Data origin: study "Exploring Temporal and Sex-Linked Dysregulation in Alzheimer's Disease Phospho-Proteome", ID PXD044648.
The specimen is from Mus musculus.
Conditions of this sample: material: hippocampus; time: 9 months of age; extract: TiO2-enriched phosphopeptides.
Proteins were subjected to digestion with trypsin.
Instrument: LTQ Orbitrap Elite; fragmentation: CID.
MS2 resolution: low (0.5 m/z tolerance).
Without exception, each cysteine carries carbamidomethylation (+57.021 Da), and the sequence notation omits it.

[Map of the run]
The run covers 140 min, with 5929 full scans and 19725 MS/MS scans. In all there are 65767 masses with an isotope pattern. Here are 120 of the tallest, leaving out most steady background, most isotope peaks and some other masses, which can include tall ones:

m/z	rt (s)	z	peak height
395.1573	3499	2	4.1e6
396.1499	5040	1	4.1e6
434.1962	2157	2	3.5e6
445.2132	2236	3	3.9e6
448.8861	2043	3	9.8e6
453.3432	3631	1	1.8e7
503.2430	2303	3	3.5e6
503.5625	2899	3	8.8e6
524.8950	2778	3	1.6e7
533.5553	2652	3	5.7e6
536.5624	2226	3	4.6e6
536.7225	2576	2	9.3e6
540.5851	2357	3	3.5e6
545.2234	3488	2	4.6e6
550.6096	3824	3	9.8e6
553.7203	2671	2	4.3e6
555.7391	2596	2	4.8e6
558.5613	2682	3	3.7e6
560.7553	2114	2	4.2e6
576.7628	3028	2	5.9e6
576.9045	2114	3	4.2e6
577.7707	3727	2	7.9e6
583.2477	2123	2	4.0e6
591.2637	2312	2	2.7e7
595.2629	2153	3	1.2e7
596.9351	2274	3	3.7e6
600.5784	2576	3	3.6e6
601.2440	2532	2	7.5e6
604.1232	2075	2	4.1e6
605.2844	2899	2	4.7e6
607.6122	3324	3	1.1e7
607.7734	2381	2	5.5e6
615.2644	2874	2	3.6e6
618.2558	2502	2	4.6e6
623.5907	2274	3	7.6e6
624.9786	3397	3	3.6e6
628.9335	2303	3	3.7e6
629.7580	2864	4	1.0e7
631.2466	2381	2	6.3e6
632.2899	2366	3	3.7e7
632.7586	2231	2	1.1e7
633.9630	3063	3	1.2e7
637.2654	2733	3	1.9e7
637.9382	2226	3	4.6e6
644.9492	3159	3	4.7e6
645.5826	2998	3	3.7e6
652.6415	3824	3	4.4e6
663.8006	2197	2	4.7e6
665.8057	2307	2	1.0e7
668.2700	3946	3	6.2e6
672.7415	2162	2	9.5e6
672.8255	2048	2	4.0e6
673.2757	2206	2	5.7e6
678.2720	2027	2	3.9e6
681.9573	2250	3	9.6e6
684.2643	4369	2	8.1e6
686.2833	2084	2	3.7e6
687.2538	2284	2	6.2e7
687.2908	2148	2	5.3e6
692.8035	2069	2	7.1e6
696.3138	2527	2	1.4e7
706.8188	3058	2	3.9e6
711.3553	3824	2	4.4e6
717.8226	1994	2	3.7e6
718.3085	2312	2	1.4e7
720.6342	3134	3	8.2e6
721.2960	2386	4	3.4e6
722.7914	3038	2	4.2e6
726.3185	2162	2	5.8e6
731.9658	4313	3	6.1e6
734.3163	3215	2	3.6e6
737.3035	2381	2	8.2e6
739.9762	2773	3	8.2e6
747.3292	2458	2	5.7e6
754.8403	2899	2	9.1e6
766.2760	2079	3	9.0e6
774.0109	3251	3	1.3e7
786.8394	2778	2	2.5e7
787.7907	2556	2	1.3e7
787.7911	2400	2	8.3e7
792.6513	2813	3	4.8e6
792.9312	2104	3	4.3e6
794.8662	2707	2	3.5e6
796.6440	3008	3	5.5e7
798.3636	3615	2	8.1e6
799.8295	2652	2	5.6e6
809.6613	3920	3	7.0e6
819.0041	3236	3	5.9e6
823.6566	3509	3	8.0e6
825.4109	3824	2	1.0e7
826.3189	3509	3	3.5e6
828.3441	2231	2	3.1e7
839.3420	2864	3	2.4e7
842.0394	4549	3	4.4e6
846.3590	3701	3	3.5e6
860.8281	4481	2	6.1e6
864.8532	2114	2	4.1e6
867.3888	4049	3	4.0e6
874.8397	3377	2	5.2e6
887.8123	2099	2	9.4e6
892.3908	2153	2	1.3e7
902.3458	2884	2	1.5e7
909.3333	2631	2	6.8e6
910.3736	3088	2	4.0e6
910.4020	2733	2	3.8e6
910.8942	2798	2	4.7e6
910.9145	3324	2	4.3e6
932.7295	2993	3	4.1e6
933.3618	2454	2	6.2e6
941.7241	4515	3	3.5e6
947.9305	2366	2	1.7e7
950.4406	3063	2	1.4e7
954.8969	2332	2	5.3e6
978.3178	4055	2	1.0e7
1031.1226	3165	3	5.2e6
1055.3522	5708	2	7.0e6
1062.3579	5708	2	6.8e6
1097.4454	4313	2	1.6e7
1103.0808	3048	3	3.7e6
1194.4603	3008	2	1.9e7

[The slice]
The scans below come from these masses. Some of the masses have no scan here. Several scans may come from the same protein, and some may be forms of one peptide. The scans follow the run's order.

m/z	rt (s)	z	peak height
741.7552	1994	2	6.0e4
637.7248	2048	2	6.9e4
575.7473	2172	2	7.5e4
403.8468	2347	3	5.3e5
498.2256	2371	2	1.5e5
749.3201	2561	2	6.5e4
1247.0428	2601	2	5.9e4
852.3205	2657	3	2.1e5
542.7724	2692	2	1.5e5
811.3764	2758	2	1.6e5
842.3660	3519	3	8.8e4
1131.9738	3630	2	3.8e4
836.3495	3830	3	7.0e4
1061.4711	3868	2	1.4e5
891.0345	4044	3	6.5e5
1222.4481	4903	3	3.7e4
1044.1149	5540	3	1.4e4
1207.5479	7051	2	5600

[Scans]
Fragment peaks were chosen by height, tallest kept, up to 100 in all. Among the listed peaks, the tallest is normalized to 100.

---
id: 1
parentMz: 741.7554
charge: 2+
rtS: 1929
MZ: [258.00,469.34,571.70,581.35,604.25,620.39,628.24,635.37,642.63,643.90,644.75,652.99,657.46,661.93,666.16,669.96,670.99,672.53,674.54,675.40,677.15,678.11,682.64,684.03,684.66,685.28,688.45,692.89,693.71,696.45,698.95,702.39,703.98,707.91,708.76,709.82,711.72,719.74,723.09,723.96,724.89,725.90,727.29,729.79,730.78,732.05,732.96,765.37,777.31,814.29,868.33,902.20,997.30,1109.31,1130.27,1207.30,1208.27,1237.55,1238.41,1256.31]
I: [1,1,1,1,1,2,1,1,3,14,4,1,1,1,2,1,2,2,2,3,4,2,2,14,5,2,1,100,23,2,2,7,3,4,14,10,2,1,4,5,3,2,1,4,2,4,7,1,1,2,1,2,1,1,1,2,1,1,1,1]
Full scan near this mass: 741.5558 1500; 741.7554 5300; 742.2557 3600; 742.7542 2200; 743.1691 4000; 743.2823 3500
Possible peptides:
* KGS(ph)LDS(ph)DNDDEK, confident
Source protein: Anion exchange protein (Slc4a4, E9Q8N8)
Explained peaks:
y7: 902.20
b10: 1207.30
b7-H3PO4: 765.37
b10-H3PO4: 1109.31
b11-H3PO4: 1238.41
p-H3PO4²⁺: 692.89
p-H2O²⁺: 732.96
b10 iso1: 1208.27

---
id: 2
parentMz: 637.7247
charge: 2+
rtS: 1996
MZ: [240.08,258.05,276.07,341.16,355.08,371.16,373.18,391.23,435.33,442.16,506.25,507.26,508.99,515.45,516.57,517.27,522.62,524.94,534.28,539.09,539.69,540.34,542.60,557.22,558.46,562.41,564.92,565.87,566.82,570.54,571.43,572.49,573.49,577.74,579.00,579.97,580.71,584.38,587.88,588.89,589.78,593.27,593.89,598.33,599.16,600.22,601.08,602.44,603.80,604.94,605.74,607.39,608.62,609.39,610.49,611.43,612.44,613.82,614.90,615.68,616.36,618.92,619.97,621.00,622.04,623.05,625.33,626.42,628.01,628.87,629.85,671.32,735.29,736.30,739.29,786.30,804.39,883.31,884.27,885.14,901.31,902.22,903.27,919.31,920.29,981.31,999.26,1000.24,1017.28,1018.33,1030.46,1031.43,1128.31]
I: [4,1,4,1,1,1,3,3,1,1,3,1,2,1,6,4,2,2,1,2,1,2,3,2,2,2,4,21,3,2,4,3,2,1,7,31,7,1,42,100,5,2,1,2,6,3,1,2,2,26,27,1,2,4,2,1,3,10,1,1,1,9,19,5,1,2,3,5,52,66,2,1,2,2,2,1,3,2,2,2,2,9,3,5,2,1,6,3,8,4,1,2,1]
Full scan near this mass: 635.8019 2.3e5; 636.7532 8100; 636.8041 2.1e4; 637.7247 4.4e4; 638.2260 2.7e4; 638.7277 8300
Possible peptides:
* GSLDS(ph)DNDDEK, confident
Source protein: Anion exchange protein (Slc4a4, E9Q8N8)
Explained peaks:
y2 +EK: 276.07
y3 +D: 391.23
y4 +D: 506.25
y7 +S(ph)DN: 902.22
y8 +D: 1017.28
y9²⁺ +L: 565.87
y7-H3PO4: 804.39
y8-H3PO4: 919.31
b3-H2O: 240.08
b5-H3PO4: 442.16
b9-H3PO4: 901.31
p-H3PO4²⁺: 588.89
p-H2O²⁺: 628.87
y4 iso1: 507.26
y7 iso1: 903.27
y8-H3PO4 iso1: 920.29
y8 iso1: 1018.33

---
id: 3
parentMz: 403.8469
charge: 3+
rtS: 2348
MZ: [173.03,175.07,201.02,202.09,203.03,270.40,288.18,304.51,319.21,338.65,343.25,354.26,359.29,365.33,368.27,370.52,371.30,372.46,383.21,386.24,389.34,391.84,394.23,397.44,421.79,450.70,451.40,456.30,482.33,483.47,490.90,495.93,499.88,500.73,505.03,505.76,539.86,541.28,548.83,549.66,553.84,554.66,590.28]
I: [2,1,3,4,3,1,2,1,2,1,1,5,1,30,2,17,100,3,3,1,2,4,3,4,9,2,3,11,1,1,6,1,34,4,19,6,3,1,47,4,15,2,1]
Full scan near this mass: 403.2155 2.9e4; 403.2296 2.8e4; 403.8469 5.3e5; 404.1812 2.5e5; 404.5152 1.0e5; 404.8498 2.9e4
Possible peptides:
* LSS(ph)LRAS(ph)TSK, tentative
* LSS(ph)LRASTS(ph)K, doubtful
* LSS(ph)LRAST(ph)SK, doubtful
Source protein: Small ribosomal subunit protein eS6 (Rps6, P62754)
Explained peaks for the leading candidate:
y6²⁺: 365.33
y7²⁺ +L: 421.79
y8²⁺ +S(ph): 505.03
y9²⁺ +S: 548.83
b2 +LS: 201.02
b3 +S(ph): 368.27
b5²⁺ +LR: 319.21
y8-H3PO4²⁺: 456.30
y9-H3PO4²⁺: 499.88
b4-H3PO4: 383.21
p-H3PO4³⁺: 371.30

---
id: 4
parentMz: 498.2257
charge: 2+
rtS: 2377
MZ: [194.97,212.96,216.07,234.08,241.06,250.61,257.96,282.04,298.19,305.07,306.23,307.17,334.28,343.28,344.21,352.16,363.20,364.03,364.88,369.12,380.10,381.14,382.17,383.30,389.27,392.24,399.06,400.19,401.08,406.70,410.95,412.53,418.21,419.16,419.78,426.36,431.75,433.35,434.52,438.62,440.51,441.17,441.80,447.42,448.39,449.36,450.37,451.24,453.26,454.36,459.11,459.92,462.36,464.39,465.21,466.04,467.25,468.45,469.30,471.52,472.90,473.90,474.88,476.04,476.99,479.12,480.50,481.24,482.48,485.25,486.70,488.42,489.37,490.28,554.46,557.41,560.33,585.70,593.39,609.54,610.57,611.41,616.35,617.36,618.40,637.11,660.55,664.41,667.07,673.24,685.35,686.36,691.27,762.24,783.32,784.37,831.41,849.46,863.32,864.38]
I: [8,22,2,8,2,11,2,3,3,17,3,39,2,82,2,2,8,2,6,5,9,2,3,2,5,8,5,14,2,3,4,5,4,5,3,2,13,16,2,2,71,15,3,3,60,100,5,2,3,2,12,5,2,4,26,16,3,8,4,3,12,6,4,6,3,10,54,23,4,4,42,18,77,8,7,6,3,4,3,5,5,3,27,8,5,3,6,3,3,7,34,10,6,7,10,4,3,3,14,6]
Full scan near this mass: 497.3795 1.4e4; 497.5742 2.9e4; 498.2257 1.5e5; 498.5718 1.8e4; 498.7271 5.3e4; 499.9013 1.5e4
Possible peptides:
* DPS(ph)PTLASK, confident
Source protein: Signal-induced proliferation-associated 1-like protein 1 (Sipa1l1, Q8C0T5)
Explained peaks:
y2 +SK: 234.08
y3 +A: 305.07
y4 +L: 418.21
y6 +PT: 616.35
y7 +S(ph): 783.32
y8²⁺ +P: 440.51
b2 +DP: 212.96
b3 +S(ph): 380.10
b6 +PTL: 691.27
b7 +A: 762.24
y4-H2O: 400.19
y7-H3PO4: 685.35
y7-H3PO4²⁺: 343.28
y8-NH3: 863.32
b2-H2O: 194.97
b3-H3PO4: 282.04
b4-H2O: 459.11
b6-H2O: 673.24
b7-H3PO4: 664.41
p-H3PO4²⁺: 449.36
p-H2O²⁺: 489.37
b3 iso1: 381.14
b4-H2O iso1: 459.92
y6 iso1: 617.36
y7-H3PO4 iso1: 686.36
y7 iso1: 784.37
y8-NH3 iso1: 864.38

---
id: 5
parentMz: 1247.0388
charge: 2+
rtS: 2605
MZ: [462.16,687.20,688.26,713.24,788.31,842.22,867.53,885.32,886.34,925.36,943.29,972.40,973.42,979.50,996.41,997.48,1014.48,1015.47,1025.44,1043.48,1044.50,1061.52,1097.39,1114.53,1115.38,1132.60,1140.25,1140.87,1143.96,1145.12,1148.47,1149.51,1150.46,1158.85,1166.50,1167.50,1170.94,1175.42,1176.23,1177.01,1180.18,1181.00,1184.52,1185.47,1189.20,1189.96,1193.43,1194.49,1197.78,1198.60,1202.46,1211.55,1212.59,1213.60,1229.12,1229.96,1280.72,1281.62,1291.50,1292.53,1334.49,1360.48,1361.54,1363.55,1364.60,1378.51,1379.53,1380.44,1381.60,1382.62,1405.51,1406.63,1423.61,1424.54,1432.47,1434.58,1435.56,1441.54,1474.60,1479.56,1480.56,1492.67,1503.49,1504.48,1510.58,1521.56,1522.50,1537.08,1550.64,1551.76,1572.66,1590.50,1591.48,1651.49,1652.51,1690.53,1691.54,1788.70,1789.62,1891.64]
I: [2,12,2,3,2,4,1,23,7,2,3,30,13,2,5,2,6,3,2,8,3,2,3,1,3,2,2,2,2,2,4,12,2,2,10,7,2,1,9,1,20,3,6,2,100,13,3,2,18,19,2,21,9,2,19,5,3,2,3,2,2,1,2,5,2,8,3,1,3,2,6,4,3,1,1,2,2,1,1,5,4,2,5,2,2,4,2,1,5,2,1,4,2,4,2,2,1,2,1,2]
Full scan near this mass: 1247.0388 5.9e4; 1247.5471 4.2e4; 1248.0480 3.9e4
Possible peptides:
* PAAQSEEETATS(ph)PAASPTPQSAER, confident
Source protein: Eukaryotic translation initiation factor 3 subunit B (Eif3b, Q8JZQ9)
Explained peaks:
y4: 462.16
y6 +PQ: 687.20
y7 +T: 788.31
y8 +P: 885.32
y9 +S: 972.40
y10 +A: 1043.48
y11 +A: 1114.53
y12 +P: 1211.55
y13 +S(ph): 1378.51
y14 +T: 1479.56
y15 +A: 1550.64
b7: 713.24
b8 +E: 842.22
b9 +T: 943.29
b11 +AT: 1115.38
b13 +S(ph)P: 1379.53
b15 +AA: 1521.56
y10-H2O: 1025.44
y14-H3PO4: 1381.60
y23-H3PO4²⁺: 1149.51
b10-H2O: 996.41
b11-H2O: 1097.39
b12-H3PO4: 1184.52
b15-H3PO4: 1423.61
b15-H2O: 1503.49
b16-H3PO4: 1510.58
b16-H2O: 1590.50
y6 iso1: 688.26
y8 iso1: 886.34
y9 iso1: 973.42
y10 iso1: 1044.50
b12-H3PO4 iso1: 1185.47
y12 iso1: 1212.59
b13 iso1: 1380.44
y14-H3PO4 iso1: 1382.62
b15-H3PO4 iso1: 1424.54
y14 iso1: 1480.56
b15 iso1: 1522.50
y15 iso1: 1551.76

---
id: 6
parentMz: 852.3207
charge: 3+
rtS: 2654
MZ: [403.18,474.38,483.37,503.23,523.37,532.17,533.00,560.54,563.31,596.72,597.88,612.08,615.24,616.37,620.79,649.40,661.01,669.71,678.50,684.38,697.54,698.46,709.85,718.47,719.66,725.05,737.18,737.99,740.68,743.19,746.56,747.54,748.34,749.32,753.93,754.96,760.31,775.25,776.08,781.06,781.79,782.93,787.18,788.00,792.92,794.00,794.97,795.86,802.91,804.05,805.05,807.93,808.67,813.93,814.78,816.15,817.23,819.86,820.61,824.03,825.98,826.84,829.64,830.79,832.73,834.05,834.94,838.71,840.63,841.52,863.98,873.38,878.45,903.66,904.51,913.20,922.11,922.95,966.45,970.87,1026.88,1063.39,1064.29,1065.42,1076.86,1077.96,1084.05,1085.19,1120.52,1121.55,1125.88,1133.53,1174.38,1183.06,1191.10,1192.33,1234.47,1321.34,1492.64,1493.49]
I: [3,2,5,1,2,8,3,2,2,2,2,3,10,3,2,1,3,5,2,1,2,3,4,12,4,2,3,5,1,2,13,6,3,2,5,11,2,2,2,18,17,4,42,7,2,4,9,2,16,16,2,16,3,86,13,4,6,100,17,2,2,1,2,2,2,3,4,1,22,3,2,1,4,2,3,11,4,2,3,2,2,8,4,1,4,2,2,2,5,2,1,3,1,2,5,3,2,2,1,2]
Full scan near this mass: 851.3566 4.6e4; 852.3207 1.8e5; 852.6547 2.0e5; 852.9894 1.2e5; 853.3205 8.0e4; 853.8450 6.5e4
Possible peptides:
* RT(ph)EARSS(ph)DEENGPPSS(ph)PDLDR, doubtful
* RT(ph)EARS(ph)SDEENGPPSS(ph)PDLDR, doubtful
* RTEARS(ph)S(ph)DEENGPPSS(ph)PDLDR, doubtful
* RT(ph)EARSS(ph)DEENGPPS(ph)SPDLDR, doubtful
Source protein: Proline-rich AKT1 substrate 1 (Akt1s1, Q9D1F4)
Explained peaks for the leading candidate:
y3 +LDR: 403.18
y5 +PD: 615.24
y8 +PSS(ph): 966.45
y10 +GP: 1120.52
y14²⁺: 804.05
b6: 781.06
b10: 1321.34
b18²⁺: 1076.86
b19²⁺ +L: 1133.53
b10-H3PO4²⁺: 612.08
b16-H3PO4²⁺: 922.11
b8²⁺ or y9²⁺: 532.17
b11²⁺ or b18³⁺: 718.47
p-H3PO4³⁺: 819.86
y5 iso1: 616.37
y10 iso1: 1121.55

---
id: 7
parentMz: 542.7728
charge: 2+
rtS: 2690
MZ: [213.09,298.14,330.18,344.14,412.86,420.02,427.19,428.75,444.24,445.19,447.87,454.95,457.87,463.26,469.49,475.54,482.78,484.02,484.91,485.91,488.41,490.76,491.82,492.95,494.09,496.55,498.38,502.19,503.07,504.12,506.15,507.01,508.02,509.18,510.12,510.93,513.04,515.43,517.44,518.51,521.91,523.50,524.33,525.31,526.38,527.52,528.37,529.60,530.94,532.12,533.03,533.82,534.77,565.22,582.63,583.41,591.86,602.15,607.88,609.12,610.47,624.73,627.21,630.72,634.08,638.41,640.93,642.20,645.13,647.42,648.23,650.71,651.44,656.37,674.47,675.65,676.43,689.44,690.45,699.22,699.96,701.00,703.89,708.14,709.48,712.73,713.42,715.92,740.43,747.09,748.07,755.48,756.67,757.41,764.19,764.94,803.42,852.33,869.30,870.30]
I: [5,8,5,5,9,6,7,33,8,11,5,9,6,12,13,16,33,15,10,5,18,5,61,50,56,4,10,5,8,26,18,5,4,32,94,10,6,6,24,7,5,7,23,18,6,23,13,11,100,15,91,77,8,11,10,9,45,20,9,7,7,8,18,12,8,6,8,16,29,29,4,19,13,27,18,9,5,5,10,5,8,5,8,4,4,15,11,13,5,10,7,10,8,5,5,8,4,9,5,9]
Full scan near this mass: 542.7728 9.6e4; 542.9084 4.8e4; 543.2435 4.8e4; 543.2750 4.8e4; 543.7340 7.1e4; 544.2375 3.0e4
Possible peptides: no confident match

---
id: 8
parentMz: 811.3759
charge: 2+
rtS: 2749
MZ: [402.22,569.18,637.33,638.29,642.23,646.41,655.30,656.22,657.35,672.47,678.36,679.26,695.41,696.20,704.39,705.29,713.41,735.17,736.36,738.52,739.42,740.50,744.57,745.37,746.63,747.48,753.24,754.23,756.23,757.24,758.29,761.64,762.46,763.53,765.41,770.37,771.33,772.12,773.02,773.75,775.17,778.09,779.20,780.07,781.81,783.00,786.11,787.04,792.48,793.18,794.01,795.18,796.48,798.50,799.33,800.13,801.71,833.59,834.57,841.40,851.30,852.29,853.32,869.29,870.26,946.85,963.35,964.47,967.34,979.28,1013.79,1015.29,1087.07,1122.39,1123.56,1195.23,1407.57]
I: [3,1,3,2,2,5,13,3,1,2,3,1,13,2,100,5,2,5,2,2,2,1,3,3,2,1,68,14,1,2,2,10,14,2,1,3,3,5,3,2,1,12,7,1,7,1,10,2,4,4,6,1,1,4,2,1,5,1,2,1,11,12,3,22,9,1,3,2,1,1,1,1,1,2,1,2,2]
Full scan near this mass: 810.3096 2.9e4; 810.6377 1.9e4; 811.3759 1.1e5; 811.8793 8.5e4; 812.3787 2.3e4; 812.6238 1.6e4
Possible peptides:
* TLPDSQQVPSS(ph)PASK, fairly confident
* TLPDSQQVPS(ph)SPASK, doubtful
Source protein: Regulator of G-protein signaling 12 (Rgs12, Q8CGE9)
Explained peaks for the leading candidate:
y4: 402.22
y7 +PSS(ph): 753.24
y8 +V: 852.29
y13: 1407.57
y13²⁺: 704.39
b7: 770.37
b8 +V: 869.29
y7-H3PO4: 655.30
y7-H2O: 735.17
y9-NH3: 963.35
y13-H2O²⁺: 695.41
b8-H2O: 851.30
b11-H3PO4: 1122.39
p-H3PO4²⁺: 762.46
y7-H2O iso1: 736.36
y8 iso1: 853.32
b8 iso1: 870.26
y9-NH3 iso1: 964.47
b11-H3PO4 iso1: 1123.56

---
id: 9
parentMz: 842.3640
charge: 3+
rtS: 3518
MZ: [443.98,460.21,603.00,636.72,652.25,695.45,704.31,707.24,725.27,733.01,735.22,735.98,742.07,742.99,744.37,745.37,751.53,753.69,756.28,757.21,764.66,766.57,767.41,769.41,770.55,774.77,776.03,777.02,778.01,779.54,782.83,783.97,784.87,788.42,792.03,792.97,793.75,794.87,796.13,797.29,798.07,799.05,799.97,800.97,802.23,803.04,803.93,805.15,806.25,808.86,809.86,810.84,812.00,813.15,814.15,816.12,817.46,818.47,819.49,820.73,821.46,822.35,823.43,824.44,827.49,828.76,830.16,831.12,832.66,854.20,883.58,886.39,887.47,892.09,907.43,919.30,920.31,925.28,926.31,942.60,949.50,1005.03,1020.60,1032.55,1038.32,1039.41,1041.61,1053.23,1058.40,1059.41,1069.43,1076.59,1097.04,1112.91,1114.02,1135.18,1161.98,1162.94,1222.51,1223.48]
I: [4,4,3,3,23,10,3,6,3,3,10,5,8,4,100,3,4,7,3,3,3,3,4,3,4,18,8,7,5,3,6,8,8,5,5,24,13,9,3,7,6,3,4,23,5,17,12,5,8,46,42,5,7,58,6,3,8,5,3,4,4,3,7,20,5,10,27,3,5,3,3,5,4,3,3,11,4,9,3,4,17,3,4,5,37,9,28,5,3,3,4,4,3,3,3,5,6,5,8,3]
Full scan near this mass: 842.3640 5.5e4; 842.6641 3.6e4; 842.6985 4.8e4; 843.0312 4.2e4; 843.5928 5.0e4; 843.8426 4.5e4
Possible peptides:
* DQEAPSPEALPSPGQESPDGPS(ph)PR, tentative
* DQEAPSPEALPSPGQES(ph)PDGPSPR, doubtful
Source protein: Striated muscle-specific serine/threonine-protein kinase (Speg, Q62407)
Explained peaks for the leading candidate:
y12²⁺: 652.25
y14²⁺ +PS: 744.37
y15²⁺ +L: 800.97
y18²⁺ +PEA: 949.50
y20²⁺ +PS: 1041.61
b7: 725.27
b9 +EA: 925.28
b10 +L: 1038.32
b12 +PS: 1222.51
b16²⁺: 817.46
b16-H2O²⁺: 808.86
b9 iso1: 926.31
b10 iso1: 1039.41
b12 iso1: 1223.48

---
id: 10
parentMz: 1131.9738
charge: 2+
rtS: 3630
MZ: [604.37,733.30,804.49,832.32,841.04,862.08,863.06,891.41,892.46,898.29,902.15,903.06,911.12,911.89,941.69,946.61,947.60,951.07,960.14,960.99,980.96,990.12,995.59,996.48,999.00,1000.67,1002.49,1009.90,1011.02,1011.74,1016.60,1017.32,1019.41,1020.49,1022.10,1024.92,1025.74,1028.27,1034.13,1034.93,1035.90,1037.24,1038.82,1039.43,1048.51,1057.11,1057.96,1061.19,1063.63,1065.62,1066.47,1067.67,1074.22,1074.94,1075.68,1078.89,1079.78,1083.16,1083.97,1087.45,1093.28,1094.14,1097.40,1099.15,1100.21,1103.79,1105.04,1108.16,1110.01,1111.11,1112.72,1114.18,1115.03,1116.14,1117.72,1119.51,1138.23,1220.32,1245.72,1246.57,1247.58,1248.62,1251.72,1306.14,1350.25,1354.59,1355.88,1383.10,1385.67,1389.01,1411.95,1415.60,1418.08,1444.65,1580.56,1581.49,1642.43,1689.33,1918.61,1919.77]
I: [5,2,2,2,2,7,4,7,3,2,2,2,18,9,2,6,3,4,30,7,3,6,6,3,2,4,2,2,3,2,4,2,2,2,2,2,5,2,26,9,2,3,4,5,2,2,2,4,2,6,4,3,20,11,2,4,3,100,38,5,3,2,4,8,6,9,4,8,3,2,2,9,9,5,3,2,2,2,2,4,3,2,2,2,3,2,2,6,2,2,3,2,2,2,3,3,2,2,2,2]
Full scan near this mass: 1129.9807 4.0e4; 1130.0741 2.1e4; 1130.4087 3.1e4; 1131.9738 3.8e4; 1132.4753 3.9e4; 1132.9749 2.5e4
Possible peptides:
* SVSAPQIS(ph)S(ph)PEESAEGADTIK, confident
Source protein: Protein FAM135B (Fam135b, Q9DAI6)
Explained peaks:
y6: 604.37
y7 +E: 733.30
y9 +SA: 891.41
y10 +E: 1020.49
y12 +PE: 1246.57
y14 +S(ph)S(ph): 1580.56
y17²⁺ +PQI: 960.14
y18²⁺ +A: 995.59
b10: 1114.18
y10-H2O: 1002.49
b10-H3PO4: 1016.60
b10-NH3: 1097.40
b12-H2O: 1354.59
y17-H3PO4²⁺ or y16²⁺: 911.12
p-H3PO4²⁺: 1083.16
y9 iso1: 892.46
y12 iso1: 1247.58
y14 iso1: 1581.49

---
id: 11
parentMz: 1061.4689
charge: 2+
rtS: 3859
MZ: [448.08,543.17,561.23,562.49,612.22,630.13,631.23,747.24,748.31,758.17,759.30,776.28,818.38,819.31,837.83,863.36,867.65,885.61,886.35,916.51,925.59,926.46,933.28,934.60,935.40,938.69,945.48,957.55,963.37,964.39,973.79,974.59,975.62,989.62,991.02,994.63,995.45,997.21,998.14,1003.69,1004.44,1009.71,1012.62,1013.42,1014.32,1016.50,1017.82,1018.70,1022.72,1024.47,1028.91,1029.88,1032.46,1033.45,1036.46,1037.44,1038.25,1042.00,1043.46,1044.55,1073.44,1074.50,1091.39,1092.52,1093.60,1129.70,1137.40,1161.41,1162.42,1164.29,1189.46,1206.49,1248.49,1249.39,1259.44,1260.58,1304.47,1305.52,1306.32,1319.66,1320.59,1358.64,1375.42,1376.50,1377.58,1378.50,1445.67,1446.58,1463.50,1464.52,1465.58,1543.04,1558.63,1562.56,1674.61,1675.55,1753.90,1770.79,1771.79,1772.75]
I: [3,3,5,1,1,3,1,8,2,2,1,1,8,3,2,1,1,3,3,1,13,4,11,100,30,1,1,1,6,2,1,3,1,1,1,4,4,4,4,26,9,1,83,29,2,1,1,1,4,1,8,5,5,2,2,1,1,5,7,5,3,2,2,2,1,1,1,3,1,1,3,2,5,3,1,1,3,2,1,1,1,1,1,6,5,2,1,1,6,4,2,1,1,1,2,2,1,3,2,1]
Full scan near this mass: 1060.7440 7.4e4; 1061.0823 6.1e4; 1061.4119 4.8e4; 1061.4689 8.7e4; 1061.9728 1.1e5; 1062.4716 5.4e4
Possible peptides:
* SS(ph)PPPLSGASEVDAGELGSER, tentative
* S(ph)SPPPLSGASEVDAGELGSER, tentative
Source protein: Protein C-mannosyl-transferase DPY19L1 (Dpy19l1, A6X919)
Explained peaks for the leading candidate:
y7: 747.24
y8 +A: 818.38
y9 +D: 933.28
y10 +V: 1032.46
y12 +SE: 1248.49
y14 +GA: 1376.50
y18: 1770.79
y19²⁺ +P: 934.60
b12: 1189.46
b13 +D: 1304.47
y5-H2O: 543.17
y19-H2O²⁺: 925.59
b9-H3PO4: 776.28
b10-H3PO4: 863.36
b12-H3PO4: 1091.39
b13-H3PO4: 1206.49
p-H3PO4²⁺: 1012.62
y7 iso1: 748.31
y8 iso1: 819.31
y10 iso1: 1033.45
b12-H3PO4 iso1: 1092.52
y12 iso1: 1249.39
b13 iso1: 1305.52
y14 iso1: 1377.58
y18 iso1: 1771.79

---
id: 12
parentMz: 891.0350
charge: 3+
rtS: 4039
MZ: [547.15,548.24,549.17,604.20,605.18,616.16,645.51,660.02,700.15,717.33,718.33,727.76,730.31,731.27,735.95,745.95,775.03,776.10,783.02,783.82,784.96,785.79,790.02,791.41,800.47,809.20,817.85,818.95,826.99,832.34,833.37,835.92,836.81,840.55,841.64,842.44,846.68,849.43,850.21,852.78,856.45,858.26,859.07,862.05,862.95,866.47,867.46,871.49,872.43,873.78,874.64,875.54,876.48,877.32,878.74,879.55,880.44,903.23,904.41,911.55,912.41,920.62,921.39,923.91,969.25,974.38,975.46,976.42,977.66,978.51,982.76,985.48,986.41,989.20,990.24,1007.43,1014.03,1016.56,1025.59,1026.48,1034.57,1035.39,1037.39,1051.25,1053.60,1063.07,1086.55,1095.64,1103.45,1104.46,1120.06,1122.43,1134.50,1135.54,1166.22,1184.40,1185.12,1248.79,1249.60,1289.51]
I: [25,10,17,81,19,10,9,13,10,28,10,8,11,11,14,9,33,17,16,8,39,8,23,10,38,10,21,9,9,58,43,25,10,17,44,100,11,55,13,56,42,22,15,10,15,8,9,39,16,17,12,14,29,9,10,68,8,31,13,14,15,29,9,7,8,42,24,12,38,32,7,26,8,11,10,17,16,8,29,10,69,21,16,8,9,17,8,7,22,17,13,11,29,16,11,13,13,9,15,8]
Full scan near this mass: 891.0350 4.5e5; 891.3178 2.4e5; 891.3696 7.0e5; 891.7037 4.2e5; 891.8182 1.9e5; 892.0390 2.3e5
Possible peptides:
* RSAS(ph)PDDDLGSSNWEAADLGNEER, leaning
* RS(ph)ASPDDDLGSSNWEAADLGNEER, doubtful
Source protein: Small acidic protein (Smap, Q9R0P4)
Explained peaks for the leading candidate:
y4: 547.15
y5 +G: 604.20
y6 +L: 717.33
y7 +D: 832.34
y8 +A: 903.23
y9 +A: 974.38
y10 +E: 1103.45
y11 +W: 1289.51
y13²⁺ +SN: 745.95
y15²⁺ +GS: 817.85
y20²⁺: 1095.64
b7: 809.20
b9 +DL: 1037.39
b14²⁺: 784.96
b15²⁺ +E: 849.43
b18²⁺ +AAD: 977.66
b19²⁺ +L: 1034.57
b20²⁺ +G: 1063.07
b21²⁺ +N: 1120.06
b22²⁺ +E: 1184.40
b14-H3PO4²⁺: 735.95
b15-H3PO4²⁺: 800.47
b16-H3PO4²⁺: 835.92
b17-H3PO4²⁺: 871.49
b19-H3PO4²⁺: 985.48
b20-H3PO4²⁺: 1014.03
y4 iso1: 548.24
y5 iso1: 605.18
y6 iso1: 718.33
y8 iso1: 904.41
y9 iso1: 975.46
y10 iso1: 1104.46

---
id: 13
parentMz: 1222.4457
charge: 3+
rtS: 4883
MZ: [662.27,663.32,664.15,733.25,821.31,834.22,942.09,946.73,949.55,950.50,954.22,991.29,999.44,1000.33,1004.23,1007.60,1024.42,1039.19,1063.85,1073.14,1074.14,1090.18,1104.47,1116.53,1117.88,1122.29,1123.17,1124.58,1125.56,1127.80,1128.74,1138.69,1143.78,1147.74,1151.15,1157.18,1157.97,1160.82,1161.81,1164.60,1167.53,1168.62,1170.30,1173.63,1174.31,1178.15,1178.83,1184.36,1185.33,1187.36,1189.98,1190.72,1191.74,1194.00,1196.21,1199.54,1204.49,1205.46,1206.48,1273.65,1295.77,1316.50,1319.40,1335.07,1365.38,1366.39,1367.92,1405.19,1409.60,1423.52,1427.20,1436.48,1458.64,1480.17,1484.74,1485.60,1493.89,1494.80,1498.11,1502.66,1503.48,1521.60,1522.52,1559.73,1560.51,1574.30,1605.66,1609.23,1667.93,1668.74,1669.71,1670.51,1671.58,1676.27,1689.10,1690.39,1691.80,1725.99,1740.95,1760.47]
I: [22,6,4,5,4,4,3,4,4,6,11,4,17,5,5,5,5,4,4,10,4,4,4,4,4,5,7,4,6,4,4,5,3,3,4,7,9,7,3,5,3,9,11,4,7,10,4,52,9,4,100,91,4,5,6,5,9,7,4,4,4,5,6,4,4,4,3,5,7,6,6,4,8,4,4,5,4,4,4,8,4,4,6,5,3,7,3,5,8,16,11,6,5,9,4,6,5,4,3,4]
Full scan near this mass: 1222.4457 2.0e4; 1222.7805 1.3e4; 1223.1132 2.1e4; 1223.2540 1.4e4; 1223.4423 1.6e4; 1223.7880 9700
Possible peptides:
* RDDNVNTSEDEDMFPIEMS(ph)S(ph)DEDTAPMDGSR, tentative
* RDDNVNTSEDEDMFPIEMS(ph)SDEDT(ph)APMDGSR, doubtful
* RDDNVNTSEDEDMFPIEMSS(ph)DEDT(ph)APMDGSR, doubtful
Source protein: phosphatidate phosphatase (Lpin1, A0A5F8MPG1)
Explained peaks for the leading candidate:
y6: 662.27
y7 +A: 733.25
y9 +DT: 949.55
y17²⁺: 999.44
y18²⁺ +F: 1073.14
b13: 1521.60
b14 +F: 1668.74
b19-H3PO4²⁺: 1104.47
p-H3PO4³⁺: 1189.98
y6 iso1: 663.32
b14 iso1: 1669.71

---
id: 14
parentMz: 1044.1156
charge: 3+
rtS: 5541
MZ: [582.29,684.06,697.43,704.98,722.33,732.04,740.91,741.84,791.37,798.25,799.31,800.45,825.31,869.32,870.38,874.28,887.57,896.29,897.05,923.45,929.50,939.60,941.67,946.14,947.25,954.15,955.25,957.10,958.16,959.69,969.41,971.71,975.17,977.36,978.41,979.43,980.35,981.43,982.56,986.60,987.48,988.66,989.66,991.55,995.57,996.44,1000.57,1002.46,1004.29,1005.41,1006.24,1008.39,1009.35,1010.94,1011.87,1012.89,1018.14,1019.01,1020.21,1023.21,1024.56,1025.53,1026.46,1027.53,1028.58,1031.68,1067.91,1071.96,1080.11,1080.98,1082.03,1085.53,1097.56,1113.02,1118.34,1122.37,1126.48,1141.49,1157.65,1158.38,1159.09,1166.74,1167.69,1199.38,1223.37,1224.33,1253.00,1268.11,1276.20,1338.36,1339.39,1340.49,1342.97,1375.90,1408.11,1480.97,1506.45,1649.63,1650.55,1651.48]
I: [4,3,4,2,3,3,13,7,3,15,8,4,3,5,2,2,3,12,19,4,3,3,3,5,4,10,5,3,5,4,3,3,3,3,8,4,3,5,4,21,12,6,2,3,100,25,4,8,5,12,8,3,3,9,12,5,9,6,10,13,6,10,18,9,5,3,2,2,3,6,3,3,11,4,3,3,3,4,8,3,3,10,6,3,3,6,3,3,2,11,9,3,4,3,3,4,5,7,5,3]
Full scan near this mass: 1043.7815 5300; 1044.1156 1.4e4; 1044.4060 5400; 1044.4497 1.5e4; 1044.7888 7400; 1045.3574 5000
Possible peptides:
* S(ph)PVDESGDEVQDPDVPVENATAPFFEMK at M+1, leaning
* SPVDES(ph)GDEVQDPDVPVENATAPFFEMK at M+1, doubtful
* S(ph)PVDESGDEVQ(deam)DPDVPVENATAPFFEMK, doubtful
Source protein: Palladin (Palld, Q9ET54)
Explained peaks for the leading candidate:
y6: 798.25
y7 +A: 869.32
y13²⁺: 740.91
y16²⁺ +PDV: 896.29
y17²⁺ +D: 954.15
y18²⁺ +Q: 1018.14
b11: 1223.37
b12 +D: 1338.36
b15 +PDV: 1649.63
b22²⁺: 1166.74
b19-H3PO4²⁺: 995.57
b22-H2O²⁺: 1157.65
y6 iso1: 799.31
y7 iso1: 870.38
b12 iso1: 1339.39
b15 iso1: 1650.55

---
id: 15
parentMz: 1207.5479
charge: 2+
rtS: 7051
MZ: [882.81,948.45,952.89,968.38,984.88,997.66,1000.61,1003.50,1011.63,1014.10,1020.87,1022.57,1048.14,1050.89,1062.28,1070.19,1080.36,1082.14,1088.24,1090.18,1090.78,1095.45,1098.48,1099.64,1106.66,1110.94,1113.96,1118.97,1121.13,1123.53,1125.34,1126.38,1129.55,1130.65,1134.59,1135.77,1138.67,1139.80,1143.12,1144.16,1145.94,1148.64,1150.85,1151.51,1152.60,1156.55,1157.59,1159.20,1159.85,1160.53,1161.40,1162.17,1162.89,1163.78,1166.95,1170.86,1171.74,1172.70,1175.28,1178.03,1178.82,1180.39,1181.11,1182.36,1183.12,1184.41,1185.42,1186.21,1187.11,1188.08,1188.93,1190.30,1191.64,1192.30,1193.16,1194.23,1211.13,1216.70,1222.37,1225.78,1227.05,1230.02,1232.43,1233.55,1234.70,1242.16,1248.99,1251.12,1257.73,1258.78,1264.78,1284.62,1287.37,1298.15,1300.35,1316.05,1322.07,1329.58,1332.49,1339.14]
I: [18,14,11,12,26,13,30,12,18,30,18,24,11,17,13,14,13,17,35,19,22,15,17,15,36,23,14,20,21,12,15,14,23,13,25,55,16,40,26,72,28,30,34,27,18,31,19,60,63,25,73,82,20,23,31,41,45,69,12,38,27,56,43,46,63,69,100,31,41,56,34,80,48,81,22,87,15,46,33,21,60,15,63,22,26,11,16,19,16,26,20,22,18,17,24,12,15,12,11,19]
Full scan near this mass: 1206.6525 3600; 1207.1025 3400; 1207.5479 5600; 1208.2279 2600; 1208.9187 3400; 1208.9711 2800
Possible peptides: none found

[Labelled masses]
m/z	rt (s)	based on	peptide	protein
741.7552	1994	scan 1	KGS(ph)LDS(ph)DNDDEK	Slc4a4
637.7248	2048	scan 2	GSLDS(ph)DNDDEK	Slc4a4
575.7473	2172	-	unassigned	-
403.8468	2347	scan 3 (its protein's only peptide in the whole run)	LSS(ph)LRAS(ph)TSK (site uncertain)	Rps6 (rests on one peptide)
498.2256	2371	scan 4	DPS(ph)PTLASK	Sipa1l1
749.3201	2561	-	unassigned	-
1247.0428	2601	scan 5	PAAQSEEETATS(ph)PAASPTPQSAER	Eif3b
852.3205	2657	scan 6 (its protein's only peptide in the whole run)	RT(ph)EARSS(ph)DEENGPPSS(ph)PDLDR (site uncertain)	Akt1s1 (rests on one peptide)
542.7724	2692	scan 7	unassigned	-
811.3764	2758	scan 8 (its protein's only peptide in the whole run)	TLPDSQQVPSS(ph)PASK (site uncertain)	Rgs12 (rests on one peptide)
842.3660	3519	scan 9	DQEAPSPEALPSPGQESPDGPS(ph)PR (site uncertain)	Speg
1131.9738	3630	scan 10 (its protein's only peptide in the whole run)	SVSAPQIS(ph)S(ph)PEESAEGADTIK	Fam135b (rests on one peptide)
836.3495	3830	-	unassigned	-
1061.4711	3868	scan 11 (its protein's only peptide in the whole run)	SS(ph)PPPLSGASEVDAGELGSER (site uncertain)	Dpy19l1 (rests on one peptide)
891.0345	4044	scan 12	RSAS(ph)PDDDLGSSNWEAADLGNEER (site uncertain)	Smap
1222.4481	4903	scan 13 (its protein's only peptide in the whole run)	RDDNVNTSEDEDMFPIEMS(ph)S(ph)DEDTAPMDGSR (site uncertain)	Lpin1 (rests on one peptide)
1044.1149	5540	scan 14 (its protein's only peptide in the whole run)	S(ph)PVDESGDEVQDPDVPVENATAPFFEMK at M+1 (modification uncertain)	Palld (rests on one peptide)
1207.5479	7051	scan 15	unassigned	-

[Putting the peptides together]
- Scans 1 and 2: 2 peptides of Anion exchange protein (Slc4a4, E9Q8N8). These scans cover residues 1024-1035 of its 1094 residues.